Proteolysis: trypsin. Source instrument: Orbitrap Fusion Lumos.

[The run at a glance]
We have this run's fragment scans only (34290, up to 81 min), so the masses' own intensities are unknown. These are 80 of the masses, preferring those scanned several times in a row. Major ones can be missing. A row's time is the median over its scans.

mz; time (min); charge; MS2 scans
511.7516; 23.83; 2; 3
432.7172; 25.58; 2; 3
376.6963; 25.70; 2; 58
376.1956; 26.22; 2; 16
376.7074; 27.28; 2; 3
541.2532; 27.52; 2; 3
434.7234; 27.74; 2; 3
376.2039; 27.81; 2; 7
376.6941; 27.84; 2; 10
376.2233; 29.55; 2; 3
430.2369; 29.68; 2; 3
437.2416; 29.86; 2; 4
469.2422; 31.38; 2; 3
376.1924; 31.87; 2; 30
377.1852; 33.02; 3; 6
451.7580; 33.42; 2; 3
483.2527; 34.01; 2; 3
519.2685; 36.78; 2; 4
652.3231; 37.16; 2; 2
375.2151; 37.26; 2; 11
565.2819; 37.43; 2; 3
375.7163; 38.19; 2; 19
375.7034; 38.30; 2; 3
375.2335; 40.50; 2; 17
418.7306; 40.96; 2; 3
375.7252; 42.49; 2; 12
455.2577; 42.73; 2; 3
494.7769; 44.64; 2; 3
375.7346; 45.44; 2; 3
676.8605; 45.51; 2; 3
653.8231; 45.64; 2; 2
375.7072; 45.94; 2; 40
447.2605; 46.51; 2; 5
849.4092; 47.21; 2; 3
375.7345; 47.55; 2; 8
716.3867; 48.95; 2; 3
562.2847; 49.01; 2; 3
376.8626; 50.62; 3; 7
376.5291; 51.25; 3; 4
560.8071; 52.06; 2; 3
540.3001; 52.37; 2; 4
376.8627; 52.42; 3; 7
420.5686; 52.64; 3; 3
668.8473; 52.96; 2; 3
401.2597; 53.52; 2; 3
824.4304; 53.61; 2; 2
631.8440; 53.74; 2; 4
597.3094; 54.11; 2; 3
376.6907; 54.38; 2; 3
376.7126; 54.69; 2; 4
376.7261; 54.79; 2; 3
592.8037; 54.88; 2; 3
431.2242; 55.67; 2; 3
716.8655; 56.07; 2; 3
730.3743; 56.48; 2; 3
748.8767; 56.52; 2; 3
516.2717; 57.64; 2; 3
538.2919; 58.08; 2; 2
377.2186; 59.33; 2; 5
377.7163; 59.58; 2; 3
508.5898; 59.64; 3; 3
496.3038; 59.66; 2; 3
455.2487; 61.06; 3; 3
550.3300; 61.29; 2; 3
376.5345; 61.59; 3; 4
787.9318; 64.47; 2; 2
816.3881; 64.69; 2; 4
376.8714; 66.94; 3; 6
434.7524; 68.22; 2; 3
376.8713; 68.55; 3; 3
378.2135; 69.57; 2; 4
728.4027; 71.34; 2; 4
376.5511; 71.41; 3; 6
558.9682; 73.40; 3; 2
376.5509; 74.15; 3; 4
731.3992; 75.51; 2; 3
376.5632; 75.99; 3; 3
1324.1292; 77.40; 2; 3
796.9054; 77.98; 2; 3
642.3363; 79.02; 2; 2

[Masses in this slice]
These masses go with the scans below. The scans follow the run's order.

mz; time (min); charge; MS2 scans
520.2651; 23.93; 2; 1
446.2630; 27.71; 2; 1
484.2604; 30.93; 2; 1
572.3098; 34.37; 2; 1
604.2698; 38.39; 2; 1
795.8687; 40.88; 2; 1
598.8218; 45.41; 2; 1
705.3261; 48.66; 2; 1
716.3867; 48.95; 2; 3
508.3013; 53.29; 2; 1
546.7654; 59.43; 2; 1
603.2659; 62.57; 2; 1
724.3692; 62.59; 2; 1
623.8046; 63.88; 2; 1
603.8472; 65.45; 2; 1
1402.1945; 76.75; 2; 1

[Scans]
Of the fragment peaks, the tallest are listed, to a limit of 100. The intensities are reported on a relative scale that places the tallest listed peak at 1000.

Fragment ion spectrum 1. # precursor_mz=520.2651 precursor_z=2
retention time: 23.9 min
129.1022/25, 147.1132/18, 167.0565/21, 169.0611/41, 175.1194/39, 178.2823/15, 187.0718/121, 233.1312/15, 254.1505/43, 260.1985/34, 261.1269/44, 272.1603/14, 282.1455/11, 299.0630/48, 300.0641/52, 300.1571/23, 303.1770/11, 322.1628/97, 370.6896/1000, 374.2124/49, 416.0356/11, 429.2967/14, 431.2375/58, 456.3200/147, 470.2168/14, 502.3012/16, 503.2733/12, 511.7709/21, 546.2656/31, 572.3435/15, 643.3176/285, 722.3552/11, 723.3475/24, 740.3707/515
Assignment: EGIPPDQQR
Assignment confidence: 0.98
Close rivals: none found
Annotated peaks:
169.0611 b2-H2O
175.1194 y1
187.0718 b2
272.1603 a3
282.1455 b3-H2O
300.1571 b3
303.1770 y2
322.1628 y5++
370.6896 y6++
431.2375 y3
546.2656 y4
643.3176 y5
722.3552 y6-H2O
723.3475 y6-NH3
740.3707 y6

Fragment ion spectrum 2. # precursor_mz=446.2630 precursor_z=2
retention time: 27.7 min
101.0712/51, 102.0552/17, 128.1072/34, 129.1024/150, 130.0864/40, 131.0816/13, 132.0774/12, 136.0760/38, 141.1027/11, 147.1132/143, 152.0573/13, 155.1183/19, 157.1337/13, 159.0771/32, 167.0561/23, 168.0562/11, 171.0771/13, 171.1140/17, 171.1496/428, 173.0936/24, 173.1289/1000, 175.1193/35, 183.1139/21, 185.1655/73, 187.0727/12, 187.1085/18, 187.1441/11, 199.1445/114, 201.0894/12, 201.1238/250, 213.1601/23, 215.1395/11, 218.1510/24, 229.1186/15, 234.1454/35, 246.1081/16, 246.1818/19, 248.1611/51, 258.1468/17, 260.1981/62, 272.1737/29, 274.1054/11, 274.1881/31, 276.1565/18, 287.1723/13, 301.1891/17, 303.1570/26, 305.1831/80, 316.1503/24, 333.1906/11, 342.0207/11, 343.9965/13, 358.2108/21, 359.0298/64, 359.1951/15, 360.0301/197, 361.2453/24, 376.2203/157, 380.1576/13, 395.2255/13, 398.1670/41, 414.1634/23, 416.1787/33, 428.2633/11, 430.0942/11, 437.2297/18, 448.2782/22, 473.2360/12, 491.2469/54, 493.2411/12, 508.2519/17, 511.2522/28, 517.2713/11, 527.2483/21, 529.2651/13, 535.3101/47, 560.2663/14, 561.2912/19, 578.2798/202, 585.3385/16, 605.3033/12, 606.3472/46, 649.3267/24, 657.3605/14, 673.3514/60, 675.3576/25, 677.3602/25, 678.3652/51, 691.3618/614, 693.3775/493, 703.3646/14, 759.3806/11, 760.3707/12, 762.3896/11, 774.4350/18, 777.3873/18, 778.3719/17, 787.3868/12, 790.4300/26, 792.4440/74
Assignment: VVSASSTLK
Assignment confidence: 0.99
Close rivals: none found
Annotated peaks:
129.1024 y1-H2O
130.0864 y1-NH3
147.1132 y1
171.1496 a2
199.1445 b2
246.1081 internal-SAS
258.1468 internal-VSA
260.1981 y2
361.2453 y3
448.2782 y4
535.3101 y5
606.3472 y6
693.3775 y7
774.4350 y8-H2O
792.4440 y8

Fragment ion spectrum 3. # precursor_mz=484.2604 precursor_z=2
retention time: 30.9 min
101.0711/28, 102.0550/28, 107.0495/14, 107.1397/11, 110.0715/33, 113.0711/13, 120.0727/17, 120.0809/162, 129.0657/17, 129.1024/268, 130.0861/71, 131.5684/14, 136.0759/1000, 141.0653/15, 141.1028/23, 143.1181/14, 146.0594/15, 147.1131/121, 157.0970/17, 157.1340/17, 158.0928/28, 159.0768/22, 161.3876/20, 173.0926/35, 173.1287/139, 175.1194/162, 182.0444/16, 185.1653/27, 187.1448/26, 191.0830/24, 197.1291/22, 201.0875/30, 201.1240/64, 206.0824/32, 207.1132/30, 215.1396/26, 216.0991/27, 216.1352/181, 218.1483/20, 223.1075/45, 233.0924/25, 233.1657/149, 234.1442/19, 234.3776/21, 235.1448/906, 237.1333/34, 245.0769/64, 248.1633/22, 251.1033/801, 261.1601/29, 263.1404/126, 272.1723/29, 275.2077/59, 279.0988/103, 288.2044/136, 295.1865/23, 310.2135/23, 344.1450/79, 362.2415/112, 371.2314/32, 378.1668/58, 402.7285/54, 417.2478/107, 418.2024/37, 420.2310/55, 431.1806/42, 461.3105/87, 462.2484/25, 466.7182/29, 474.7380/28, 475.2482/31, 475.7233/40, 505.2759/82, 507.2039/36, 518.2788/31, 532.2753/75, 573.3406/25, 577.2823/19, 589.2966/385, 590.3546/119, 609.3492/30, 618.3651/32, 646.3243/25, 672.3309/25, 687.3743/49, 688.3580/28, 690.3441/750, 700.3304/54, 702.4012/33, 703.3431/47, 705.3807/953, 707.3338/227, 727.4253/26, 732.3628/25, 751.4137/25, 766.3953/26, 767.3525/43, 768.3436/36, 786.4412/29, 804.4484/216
Assignment: YVDEVSKK
Assignment confidence: 0.99
Close rivals: none found
Annotated peaks:
102.0550 immonium E
129.1024 y1-H2O
130.0861 y1-NH3
136.0759 immonium Y
147.1131 y1
216.1352 internal-SK
235.1448 a2
245.0769 internal-DE
263.1404 b2
275.2077 y2
344.1450 internal-VDE
362.2415 y3
378.1668 b3
402.7285 y7++
431.1806 internal-DEVS
461.3105 y4
590.3546 y5
687.3743 y6-H2O
688.3580 y6-NH3
705.3807 y6
786.4412 y7-H2O
804.4484 y7

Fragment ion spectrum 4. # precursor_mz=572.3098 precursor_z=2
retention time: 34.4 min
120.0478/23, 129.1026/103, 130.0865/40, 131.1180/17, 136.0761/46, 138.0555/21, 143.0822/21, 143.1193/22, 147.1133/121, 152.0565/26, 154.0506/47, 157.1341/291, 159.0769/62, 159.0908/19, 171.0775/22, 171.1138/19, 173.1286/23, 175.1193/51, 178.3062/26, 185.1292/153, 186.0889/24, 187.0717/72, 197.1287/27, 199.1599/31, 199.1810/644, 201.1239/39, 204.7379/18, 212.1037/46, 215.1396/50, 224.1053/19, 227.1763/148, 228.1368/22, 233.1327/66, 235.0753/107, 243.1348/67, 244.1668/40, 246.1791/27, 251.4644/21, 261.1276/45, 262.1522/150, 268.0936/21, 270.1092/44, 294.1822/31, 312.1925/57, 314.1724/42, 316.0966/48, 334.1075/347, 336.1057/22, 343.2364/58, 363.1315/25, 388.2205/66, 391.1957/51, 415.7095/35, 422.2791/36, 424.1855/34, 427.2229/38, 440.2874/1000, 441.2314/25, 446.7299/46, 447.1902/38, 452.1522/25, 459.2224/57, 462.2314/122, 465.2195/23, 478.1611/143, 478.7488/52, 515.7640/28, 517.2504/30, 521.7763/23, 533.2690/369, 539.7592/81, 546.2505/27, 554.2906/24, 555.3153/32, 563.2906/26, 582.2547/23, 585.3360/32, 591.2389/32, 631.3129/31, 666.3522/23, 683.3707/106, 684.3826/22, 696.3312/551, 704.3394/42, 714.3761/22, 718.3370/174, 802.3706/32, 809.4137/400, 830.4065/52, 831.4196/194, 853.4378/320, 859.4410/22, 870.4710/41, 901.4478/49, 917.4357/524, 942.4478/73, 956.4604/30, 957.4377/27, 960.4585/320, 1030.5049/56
Assignment: LISM(+15.99)QDPPVK
Assignment confidence: 0.99
Close rivals: none found
Annotated peaks:
129.1026 y1-H2O
130.0865 y1-NH3
147.1133 y1
199.1810 a2
227.1763 b2
246.1791 y2
294.1822 internal-PPV
343.2364 y3
363.1315 internal-SM(+15.99)Q
415.7095 y7++
422.2791 y4-H2O
427.2229 y8-CH4SO++
440.2874 y4
459.2224 y8++
478.1611 internal-SM(+15.99)QD
515.7640 y9++
555.3153 y5
666.3522 y6-NH3
683.3707 y6
704.3394 b6
830.4065 y7
853.4378 y8-CH4SO
917.4357 y8
1030.5049 y9

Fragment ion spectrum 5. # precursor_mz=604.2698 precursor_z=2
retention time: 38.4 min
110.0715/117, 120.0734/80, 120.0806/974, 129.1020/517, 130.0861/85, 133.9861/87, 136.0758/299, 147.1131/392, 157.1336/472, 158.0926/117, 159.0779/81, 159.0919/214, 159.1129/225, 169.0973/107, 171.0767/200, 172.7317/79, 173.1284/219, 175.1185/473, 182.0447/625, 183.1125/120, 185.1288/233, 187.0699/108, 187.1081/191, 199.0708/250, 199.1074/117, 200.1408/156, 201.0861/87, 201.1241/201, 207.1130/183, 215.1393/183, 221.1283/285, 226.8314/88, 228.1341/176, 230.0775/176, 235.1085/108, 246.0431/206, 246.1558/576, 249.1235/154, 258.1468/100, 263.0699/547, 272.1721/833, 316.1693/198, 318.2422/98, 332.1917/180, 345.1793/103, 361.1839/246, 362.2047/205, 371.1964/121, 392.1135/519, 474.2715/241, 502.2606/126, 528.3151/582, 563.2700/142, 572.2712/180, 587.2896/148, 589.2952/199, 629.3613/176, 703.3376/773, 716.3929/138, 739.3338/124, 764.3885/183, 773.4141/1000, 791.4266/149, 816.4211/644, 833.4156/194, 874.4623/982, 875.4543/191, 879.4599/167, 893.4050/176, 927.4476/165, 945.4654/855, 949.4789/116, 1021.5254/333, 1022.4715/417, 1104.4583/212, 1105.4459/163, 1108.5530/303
Assignment: DM(+15.99)ELNDLN(+0.98)AR
Assignment confidence: 0.99
Close rivals: none found
Annotated peaks:
158.0926 y1-NH3
175.1185 y1
199.0708 b2-CH4SO
246.1558 y2
263.0699 b2
361.1839 y3
392.1135 b3
474.2715 y4
572.2712 y5-NH3
589.2952 y5
703.3376 y6
816.4211 y7
927.4476 y8-H2O
945.4654 y8

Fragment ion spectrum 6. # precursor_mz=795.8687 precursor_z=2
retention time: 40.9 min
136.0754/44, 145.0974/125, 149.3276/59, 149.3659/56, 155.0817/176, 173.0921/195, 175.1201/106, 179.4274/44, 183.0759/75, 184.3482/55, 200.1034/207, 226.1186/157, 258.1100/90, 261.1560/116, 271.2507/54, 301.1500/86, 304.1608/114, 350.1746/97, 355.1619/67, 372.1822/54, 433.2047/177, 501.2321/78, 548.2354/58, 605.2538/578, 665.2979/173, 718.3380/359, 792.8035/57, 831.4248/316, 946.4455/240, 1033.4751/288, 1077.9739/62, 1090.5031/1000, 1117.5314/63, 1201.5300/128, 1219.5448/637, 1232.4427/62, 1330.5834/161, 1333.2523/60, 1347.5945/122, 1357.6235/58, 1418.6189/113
Assignment: ATAQEGSDLLGDEER
Assignment confidence: 0.99
Close rivals: none found
Annotated peaks:
145.0974 a2
155.0817 b2-H2O
173.0921 b2
175.1201 y1
200.1034 internal-AQ
226.1186 b3-H2O
258.1100 internal-QE
301.1500 internal-TAQ
304.1608 y2
355.1619 b4-NH3
372.1822 b4
433.2047 y3
501.2321 b5
548.2354 y4
605.2538 y5
665.2979 y12-H2O++
718.3380 y6
831.4248 y7
946.4455 y8
1033.4751 y9
1090.5031 y10
1201.5300 y11-H2O
1219.5448 y11
1330.5834 y12-NH3
1347.5945 y12
1418.6189 y13

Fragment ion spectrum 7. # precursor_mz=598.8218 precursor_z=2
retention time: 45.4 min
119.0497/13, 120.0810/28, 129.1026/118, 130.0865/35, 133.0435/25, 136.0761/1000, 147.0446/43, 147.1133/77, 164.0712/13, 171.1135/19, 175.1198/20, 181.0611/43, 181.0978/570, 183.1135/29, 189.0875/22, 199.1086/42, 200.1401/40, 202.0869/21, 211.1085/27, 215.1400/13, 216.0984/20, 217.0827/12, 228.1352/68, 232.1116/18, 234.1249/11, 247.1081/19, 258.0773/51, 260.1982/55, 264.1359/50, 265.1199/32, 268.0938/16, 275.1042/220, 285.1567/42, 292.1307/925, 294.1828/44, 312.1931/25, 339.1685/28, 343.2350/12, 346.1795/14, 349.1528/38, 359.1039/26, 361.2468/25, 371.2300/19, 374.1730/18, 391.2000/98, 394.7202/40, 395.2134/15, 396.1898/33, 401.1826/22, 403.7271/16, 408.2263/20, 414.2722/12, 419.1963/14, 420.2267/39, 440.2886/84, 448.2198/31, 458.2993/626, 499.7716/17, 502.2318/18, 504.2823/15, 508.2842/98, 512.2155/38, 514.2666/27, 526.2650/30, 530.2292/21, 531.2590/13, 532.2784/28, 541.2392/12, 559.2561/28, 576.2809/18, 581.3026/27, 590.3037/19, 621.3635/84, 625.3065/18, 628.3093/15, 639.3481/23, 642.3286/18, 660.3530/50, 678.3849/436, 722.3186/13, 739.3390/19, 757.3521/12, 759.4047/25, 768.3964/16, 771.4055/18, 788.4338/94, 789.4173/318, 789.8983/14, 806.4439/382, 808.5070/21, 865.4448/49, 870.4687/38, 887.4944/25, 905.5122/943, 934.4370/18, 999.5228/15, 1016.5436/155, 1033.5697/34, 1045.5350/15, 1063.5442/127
Assignment: YQVQGYPTLK
Assignment confidence: 0.99
Close rivals: none found
Annotated peaks:
129.1026 y1-H2O
130.0865 y1-NH3
136.0761 immonium Y
147.1133 y1
171.1135 internal-PT-CO
181.0978 internal-PT-H2O
199.1086 internal-PT
200.1401 internal-QV-CO
215.1400 internal-TL
228.1352 internal-QV
260.1982 y2
264.1359 a2
275.1042 b2-NH3
285.1567 internal-VQG
292.1307 b2
294.1828 internal-PTL-H2O
312.1931 internal-PTL
343.2350 y3-H2O
349.1528 internal-QGY
361.2468 y3
374.1730 b3-NH3
391.2000 b3
394.7202 y7-H2O++
395.2134 y7-NH3++
403.7271 y7++
419.1963 internal-GYPT
440.2886 y4-H2O
448.2198 internal-VQGY
458.2993 y4
502.2318 b4-NH3
508.2842 y9-H2O++
559.2561 b5-NH3
576.2809 b5
590.3037 prec-NH3++
621.3635 y5
678.3849 y6
722.3186 b6-NH3
739.3390 b6
788.4338 y7-H2O
789.4173 y7-NH3
806.4439 y7
887.4944 y8-H2O
905.5122 y8
1016.5436 y9-NH3
1033.5697 y9

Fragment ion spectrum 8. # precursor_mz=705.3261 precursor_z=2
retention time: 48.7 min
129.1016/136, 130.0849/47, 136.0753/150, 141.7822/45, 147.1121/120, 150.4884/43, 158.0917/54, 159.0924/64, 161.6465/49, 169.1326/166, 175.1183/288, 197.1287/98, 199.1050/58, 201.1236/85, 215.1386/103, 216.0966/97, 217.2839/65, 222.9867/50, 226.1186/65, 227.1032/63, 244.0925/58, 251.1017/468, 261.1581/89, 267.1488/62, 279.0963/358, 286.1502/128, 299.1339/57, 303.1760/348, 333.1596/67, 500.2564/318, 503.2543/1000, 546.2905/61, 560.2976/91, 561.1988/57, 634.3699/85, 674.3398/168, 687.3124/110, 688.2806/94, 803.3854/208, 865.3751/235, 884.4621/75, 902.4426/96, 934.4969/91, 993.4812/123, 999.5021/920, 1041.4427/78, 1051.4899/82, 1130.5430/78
Assignment: DYMPVEQEELR with an M+1 precursor
Assignment confidence: 0.99
Close rivals: none found
Annotated peaks:
136.0753 immonium Y
158.0917 y1-NH3
169.1326 internal-PV-CO
175.1183 y1
197.1287 internal-PV
251.1017 a2
279.0963 b2
500.2564 y8++
546.2905 y4
674.3398 y5
803.3854 y6
902.4426 y7
999.5021 y8
1130.5430 y9

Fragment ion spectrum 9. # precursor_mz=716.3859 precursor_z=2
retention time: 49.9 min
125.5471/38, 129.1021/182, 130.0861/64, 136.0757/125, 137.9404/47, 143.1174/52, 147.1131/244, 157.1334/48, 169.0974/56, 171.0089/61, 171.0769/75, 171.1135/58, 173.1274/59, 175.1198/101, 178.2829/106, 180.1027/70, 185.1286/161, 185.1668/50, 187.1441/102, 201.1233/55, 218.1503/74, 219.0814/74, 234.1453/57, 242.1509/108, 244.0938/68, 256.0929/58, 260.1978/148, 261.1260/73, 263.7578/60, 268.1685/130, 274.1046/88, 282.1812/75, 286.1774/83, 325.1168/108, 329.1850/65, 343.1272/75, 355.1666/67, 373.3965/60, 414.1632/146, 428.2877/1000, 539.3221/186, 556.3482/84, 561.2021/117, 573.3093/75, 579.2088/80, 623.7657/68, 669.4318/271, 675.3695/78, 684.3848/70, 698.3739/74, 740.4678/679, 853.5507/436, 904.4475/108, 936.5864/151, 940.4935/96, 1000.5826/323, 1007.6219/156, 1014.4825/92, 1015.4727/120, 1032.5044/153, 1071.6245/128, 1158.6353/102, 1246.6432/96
Assignment: GDTSAMISLQPALK
Assignment confidence: 0.99
Close rivals: none found
Annotated peaks:
129.1021 y1-H2O
130.0861 y1-NH3
147.1131 y1
256.0929 b3-H2O
260.1978 y2
274.1046 b3
282.1812 internal-PAL
329.1850 internal-SLQ
343.1272 b4-H2O
414.1632 b5-H2O
428.2877 y4
539.3221 y5-NH3
556.3482 y5
669.4318 y6
1000.5826 y9
1071.6245 y10

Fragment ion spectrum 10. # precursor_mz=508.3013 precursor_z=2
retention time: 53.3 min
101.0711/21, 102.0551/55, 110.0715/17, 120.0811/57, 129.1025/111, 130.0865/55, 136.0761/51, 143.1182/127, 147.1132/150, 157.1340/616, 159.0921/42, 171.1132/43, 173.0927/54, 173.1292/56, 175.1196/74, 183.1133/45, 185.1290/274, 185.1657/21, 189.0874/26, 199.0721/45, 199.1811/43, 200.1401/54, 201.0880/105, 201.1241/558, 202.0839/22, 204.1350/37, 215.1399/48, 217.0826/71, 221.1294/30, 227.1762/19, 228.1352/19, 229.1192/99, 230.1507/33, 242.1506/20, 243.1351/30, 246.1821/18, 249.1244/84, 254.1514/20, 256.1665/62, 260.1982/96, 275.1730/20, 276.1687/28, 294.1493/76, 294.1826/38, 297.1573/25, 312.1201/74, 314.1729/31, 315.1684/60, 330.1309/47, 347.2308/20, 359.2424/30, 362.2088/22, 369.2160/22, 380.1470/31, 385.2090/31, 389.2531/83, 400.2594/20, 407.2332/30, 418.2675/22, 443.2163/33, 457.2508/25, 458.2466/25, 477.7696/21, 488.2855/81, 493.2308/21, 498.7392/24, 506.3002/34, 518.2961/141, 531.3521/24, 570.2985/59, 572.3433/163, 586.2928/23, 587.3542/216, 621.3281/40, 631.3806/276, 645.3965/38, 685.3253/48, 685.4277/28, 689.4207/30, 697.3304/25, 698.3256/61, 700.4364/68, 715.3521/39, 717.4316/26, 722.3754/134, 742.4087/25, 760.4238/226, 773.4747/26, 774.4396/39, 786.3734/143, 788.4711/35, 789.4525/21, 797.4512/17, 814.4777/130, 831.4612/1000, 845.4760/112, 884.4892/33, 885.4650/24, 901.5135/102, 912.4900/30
Assignment: LSNIVELAR with an M+1 precursor
Assignment confidence: 0.99
Close rivals: none found
Annotated peaks:
102.0551 immonium E
173.1292 a2
175.1196 y1
183.1133 b2-H2O
201.1241 b2
294.1826 y5++
297.1573 b3-H2O
315.1684 b3
359.2424 y3
488.2855 y4
587.3542 y5
700.4364 y6
797.4512 y7-NH3
814.4777 y7
884.4892 y8-NH3
901.5135 y8

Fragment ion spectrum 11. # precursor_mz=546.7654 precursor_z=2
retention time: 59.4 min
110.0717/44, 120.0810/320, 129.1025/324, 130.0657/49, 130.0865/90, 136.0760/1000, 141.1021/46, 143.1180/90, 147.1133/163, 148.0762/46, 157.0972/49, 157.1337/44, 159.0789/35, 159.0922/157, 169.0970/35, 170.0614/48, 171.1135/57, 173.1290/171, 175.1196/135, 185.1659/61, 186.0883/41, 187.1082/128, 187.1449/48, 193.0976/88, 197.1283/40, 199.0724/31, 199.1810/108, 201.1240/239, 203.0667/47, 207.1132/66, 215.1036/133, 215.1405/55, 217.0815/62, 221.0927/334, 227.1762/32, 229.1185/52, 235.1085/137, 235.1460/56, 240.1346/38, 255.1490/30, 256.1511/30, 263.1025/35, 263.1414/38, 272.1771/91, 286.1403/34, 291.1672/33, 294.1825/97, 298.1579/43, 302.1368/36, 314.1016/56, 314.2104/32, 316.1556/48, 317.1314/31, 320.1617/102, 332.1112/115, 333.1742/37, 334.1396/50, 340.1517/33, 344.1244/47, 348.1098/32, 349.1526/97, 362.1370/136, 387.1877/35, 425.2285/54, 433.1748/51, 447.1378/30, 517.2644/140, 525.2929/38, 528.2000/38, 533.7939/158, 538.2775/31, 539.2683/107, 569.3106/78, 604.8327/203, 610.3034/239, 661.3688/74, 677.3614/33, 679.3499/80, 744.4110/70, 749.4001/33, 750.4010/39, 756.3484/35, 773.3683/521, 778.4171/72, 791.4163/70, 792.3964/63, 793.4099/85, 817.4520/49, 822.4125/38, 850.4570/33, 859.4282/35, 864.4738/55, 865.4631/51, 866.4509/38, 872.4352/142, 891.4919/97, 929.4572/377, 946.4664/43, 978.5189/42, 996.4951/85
Assignment: YGVYANMFK
Assignment confidence: 0.99
Close rivals: none found
Annotated peaks:
120.0810 immonium F
129.1025 y1-H2O
130.0865 y1-NH3
136.0760 immonium Y
147.1133 y1
193.0976 a2
221.0927 b2
294.1825 y2
317.1314 internal-ANM
320.1617 b3
349.1526 internal-YAN
387.1877 y6++
539.2683 y4
610.3034 y5
756.3484 y6-NH3
773.3683 y6
872.4352 y7
929.4572 y8

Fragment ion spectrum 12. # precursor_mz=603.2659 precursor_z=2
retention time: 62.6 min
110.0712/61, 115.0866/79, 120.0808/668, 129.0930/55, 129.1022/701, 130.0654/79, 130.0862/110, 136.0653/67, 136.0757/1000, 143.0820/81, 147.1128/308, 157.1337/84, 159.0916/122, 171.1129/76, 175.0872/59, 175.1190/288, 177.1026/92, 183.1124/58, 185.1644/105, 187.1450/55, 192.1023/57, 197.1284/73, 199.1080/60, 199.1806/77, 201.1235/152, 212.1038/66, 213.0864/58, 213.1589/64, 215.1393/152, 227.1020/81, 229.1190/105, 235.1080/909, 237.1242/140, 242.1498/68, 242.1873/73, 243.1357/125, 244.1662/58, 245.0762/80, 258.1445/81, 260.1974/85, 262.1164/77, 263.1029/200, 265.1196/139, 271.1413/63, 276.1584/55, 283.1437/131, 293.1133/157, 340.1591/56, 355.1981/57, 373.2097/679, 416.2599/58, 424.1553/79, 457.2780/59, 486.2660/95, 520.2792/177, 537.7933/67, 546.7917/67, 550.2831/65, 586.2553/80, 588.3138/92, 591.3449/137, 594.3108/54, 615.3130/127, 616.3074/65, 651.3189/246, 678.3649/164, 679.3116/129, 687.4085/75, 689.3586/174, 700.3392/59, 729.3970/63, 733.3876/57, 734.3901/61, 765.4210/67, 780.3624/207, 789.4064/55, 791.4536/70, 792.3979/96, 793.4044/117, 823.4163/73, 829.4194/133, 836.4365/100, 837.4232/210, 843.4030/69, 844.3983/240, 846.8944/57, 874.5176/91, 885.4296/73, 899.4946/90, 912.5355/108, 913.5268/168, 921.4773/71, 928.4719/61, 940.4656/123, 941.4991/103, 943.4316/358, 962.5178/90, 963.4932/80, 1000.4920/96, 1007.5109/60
Assignment: DFYEMFPEK
Assignment confidence: 0.99
Close rivals: none found
Annotated peaks:
120.0808 immonium F
129.1022 y1-H2O
130.0862 y1-NH3
136.0757 immonium Y
147.1128 y1
235.1080 a2
258.1445 y2-H2O
263.1029 b2
276.1584 y2
355.1981 y3-H2O
373.2097 y3
424.1553 internal-YEM
520.2792 y4
651.3189 y5
780.3624 y6
943.4316 y7

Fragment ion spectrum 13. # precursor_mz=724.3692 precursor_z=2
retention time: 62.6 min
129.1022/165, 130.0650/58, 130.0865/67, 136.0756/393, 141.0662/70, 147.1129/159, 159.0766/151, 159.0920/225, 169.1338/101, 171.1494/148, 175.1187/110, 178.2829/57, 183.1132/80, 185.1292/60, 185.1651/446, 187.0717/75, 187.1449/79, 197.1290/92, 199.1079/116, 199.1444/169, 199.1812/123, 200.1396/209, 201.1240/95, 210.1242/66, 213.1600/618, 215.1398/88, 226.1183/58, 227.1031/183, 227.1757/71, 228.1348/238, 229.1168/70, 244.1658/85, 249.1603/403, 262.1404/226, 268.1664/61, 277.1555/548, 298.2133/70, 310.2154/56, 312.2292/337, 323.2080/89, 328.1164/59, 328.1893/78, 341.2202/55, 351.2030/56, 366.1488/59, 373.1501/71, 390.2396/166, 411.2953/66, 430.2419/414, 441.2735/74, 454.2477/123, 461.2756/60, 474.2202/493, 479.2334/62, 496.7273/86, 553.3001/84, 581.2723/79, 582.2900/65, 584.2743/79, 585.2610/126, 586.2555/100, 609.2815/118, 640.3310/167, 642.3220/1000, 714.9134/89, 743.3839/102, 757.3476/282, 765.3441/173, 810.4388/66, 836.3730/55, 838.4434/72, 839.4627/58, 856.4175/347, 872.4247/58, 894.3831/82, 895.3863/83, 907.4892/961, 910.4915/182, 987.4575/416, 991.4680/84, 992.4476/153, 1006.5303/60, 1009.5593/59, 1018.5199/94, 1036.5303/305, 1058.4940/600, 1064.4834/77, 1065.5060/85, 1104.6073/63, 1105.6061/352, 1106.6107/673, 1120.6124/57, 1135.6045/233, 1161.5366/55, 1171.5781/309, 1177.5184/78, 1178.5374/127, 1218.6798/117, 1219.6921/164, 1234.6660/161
Assignment: YLIAMVDPDAPSR
Assignment confidence: 0.99
Close rivals: none found
Annotated peaks:
136.0756 immonium Y
175.1187 y1
249.1603 a2
277.1555 b2
298.2133 internal-LIA
328.1164 internal-DPD
390.2396 b3
430.2419 y4
461.2756 b4
642.3220 y6
757.3476 y7
856.4175 y8
987.4575 y9
1058.4940 y10
1171.5781 y11

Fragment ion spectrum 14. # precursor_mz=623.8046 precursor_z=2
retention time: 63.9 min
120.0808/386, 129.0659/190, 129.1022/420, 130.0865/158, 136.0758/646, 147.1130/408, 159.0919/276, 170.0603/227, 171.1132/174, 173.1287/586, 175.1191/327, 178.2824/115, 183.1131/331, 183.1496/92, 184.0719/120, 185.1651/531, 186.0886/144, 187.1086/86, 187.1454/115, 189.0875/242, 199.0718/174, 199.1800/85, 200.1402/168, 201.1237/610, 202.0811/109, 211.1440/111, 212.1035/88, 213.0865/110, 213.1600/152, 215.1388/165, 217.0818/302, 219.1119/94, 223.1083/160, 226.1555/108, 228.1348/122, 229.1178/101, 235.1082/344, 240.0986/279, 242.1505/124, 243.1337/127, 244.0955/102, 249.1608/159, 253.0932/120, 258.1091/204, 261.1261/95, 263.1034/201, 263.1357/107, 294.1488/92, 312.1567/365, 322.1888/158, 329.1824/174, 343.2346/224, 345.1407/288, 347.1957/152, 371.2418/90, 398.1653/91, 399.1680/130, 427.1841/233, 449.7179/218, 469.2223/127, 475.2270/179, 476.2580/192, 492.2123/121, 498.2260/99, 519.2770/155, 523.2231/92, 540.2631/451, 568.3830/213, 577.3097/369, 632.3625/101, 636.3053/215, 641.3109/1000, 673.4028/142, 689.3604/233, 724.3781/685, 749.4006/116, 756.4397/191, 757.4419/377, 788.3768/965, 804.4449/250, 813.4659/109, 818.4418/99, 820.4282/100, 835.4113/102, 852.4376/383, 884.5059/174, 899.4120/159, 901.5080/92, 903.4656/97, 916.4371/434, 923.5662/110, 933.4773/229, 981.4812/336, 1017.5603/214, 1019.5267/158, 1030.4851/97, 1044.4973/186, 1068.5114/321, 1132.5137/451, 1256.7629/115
Assignment: (-17.03)-QSLDALLNDM(+15.99)K
Assignment confidence: 0.90
Close rivals: none found
Annotated peaks:
129.1022 y1-H2O
130.0865 y1-NH3
147.1130 y1
199.0718 b2
294.1488 y2
312.1567 b3
427.1841 b4
498.2260 b5
523.2231 y4
636.3053 y5
820.4282 y7

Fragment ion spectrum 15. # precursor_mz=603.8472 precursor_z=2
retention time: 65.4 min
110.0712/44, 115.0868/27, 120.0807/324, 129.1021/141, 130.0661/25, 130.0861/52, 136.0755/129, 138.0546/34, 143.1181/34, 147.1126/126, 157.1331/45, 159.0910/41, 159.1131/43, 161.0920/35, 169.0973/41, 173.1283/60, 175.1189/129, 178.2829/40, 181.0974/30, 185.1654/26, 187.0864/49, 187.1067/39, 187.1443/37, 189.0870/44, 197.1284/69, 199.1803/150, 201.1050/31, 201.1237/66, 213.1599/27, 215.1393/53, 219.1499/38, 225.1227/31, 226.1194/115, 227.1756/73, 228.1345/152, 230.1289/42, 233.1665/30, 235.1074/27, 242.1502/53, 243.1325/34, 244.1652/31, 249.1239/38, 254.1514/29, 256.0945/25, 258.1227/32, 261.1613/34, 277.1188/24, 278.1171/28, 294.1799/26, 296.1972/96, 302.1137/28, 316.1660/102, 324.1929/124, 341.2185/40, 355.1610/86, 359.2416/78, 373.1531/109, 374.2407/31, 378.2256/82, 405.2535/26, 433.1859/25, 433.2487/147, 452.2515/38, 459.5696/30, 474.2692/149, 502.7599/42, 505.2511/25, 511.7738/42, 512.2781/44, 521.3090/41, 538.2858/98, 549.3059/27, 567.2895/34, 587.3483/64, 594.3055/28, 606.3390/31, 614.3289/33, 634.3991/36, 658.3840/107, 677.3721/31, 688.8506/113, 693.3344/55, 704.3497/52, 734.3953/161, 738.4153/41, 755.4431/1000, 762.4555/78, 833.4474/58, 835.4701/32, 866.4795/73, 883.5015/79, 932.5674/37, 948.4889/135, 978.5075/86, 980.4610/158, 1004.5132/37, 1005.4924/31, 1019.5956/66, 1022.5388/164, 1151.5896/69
Assignment: (-17.03)-QLVQPAIDLAR
Assignment confidence: 0.99
Close rivals: none found
Annotated peaks:
175.1189 y1
197.1284 a2
225.1227 b2
294.1799 y5++
296.1972 a3
324.1929 b3
341.2185 internal-LVQ
359.2416 y3
378.2256 y7++
433.2487 y8-H2O++
452.2515 b4
474.2692 y4
521.3090 a5
549.3059 b5
587.3483 y5
658.3840 y6
738.4153 y7-NH3
755.4431 y7
866.4795 y8-NH3
883.5015 y8

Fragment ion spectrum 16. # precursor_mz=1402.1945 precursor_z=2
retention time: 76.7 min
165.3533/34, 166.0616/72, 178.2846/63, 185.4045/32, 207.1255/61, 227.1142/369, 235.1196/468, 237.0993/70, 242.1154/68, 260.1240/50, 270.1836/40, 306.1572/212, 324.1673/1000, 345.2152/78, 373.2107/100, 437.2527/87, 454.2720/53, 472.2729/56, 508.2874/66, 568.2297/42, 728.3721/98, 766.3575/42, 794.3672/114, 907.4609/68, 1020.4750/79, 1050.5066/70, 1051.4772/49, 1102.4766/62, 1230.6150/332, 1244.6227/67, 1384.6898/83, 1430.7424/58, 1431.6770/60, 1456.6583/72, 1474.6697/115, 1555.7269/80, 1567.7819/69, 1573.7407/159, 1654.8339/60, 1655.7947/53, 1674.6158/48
Assignment: TTGIVFDSGDGVSHTVPIYEGYALPHA
Assignment confidence: 0.99
Close rivals: none found
Annotated peaks:
207.1255 internal-PH-CO
227.1142 y2
235.1196 internal-PH
242.1154 b3-H2O
260.1240 b3
270.1836 internal-GIV
306.1572 y3-H2O
324.1673 y3
345.2152 a4
373.2107 b4
437.2527 y4
454.2720 b5-H2O
472.2729 b5
508.2874 y5
728.3721 y7
1020.4750 y9
1230.6150 y11
1430.7424 y13
1456.6583 b15-H2O
1474.6697 b15
1555.7269 b16-H2O
1567.7819 y14
1573.7407 b16
1654.8339 y15

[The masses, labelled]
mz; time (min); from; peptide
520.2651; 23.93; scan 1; EGIPPDQQR
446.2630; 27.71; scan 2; VVSASSTLK
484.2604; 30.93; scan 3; YVDEVSKK
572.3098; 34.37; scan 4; LISM(+15.99)QDPPVK
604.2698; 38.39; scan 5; DM(+15.99)ELNDLN(+0.98)AR
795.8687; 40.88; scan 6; ATAQEGSDLLGDEER
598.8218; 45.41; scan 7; YQVQGYPTLK
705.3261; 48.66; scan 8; DYMPVEQEELR with an M+1 precursor
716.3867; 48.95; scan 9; GDTSAMISLQPALK
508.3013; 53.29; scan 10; LSNIVELAR with an M+1 precursor
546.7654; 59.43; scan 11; YGVYANMFK
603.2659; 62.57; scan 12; DFYEMFPEK
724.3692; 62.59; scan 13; YLIAMVDPDAPSR
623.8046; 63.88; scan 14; (-17.03)-QSLDALLNDM(+15.99)K
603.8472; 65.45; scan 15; (-17.03)-QLVQPAIDLAR
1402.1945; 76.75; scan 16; TTGIVFDSGDGVSHTVPIYEGYALPHA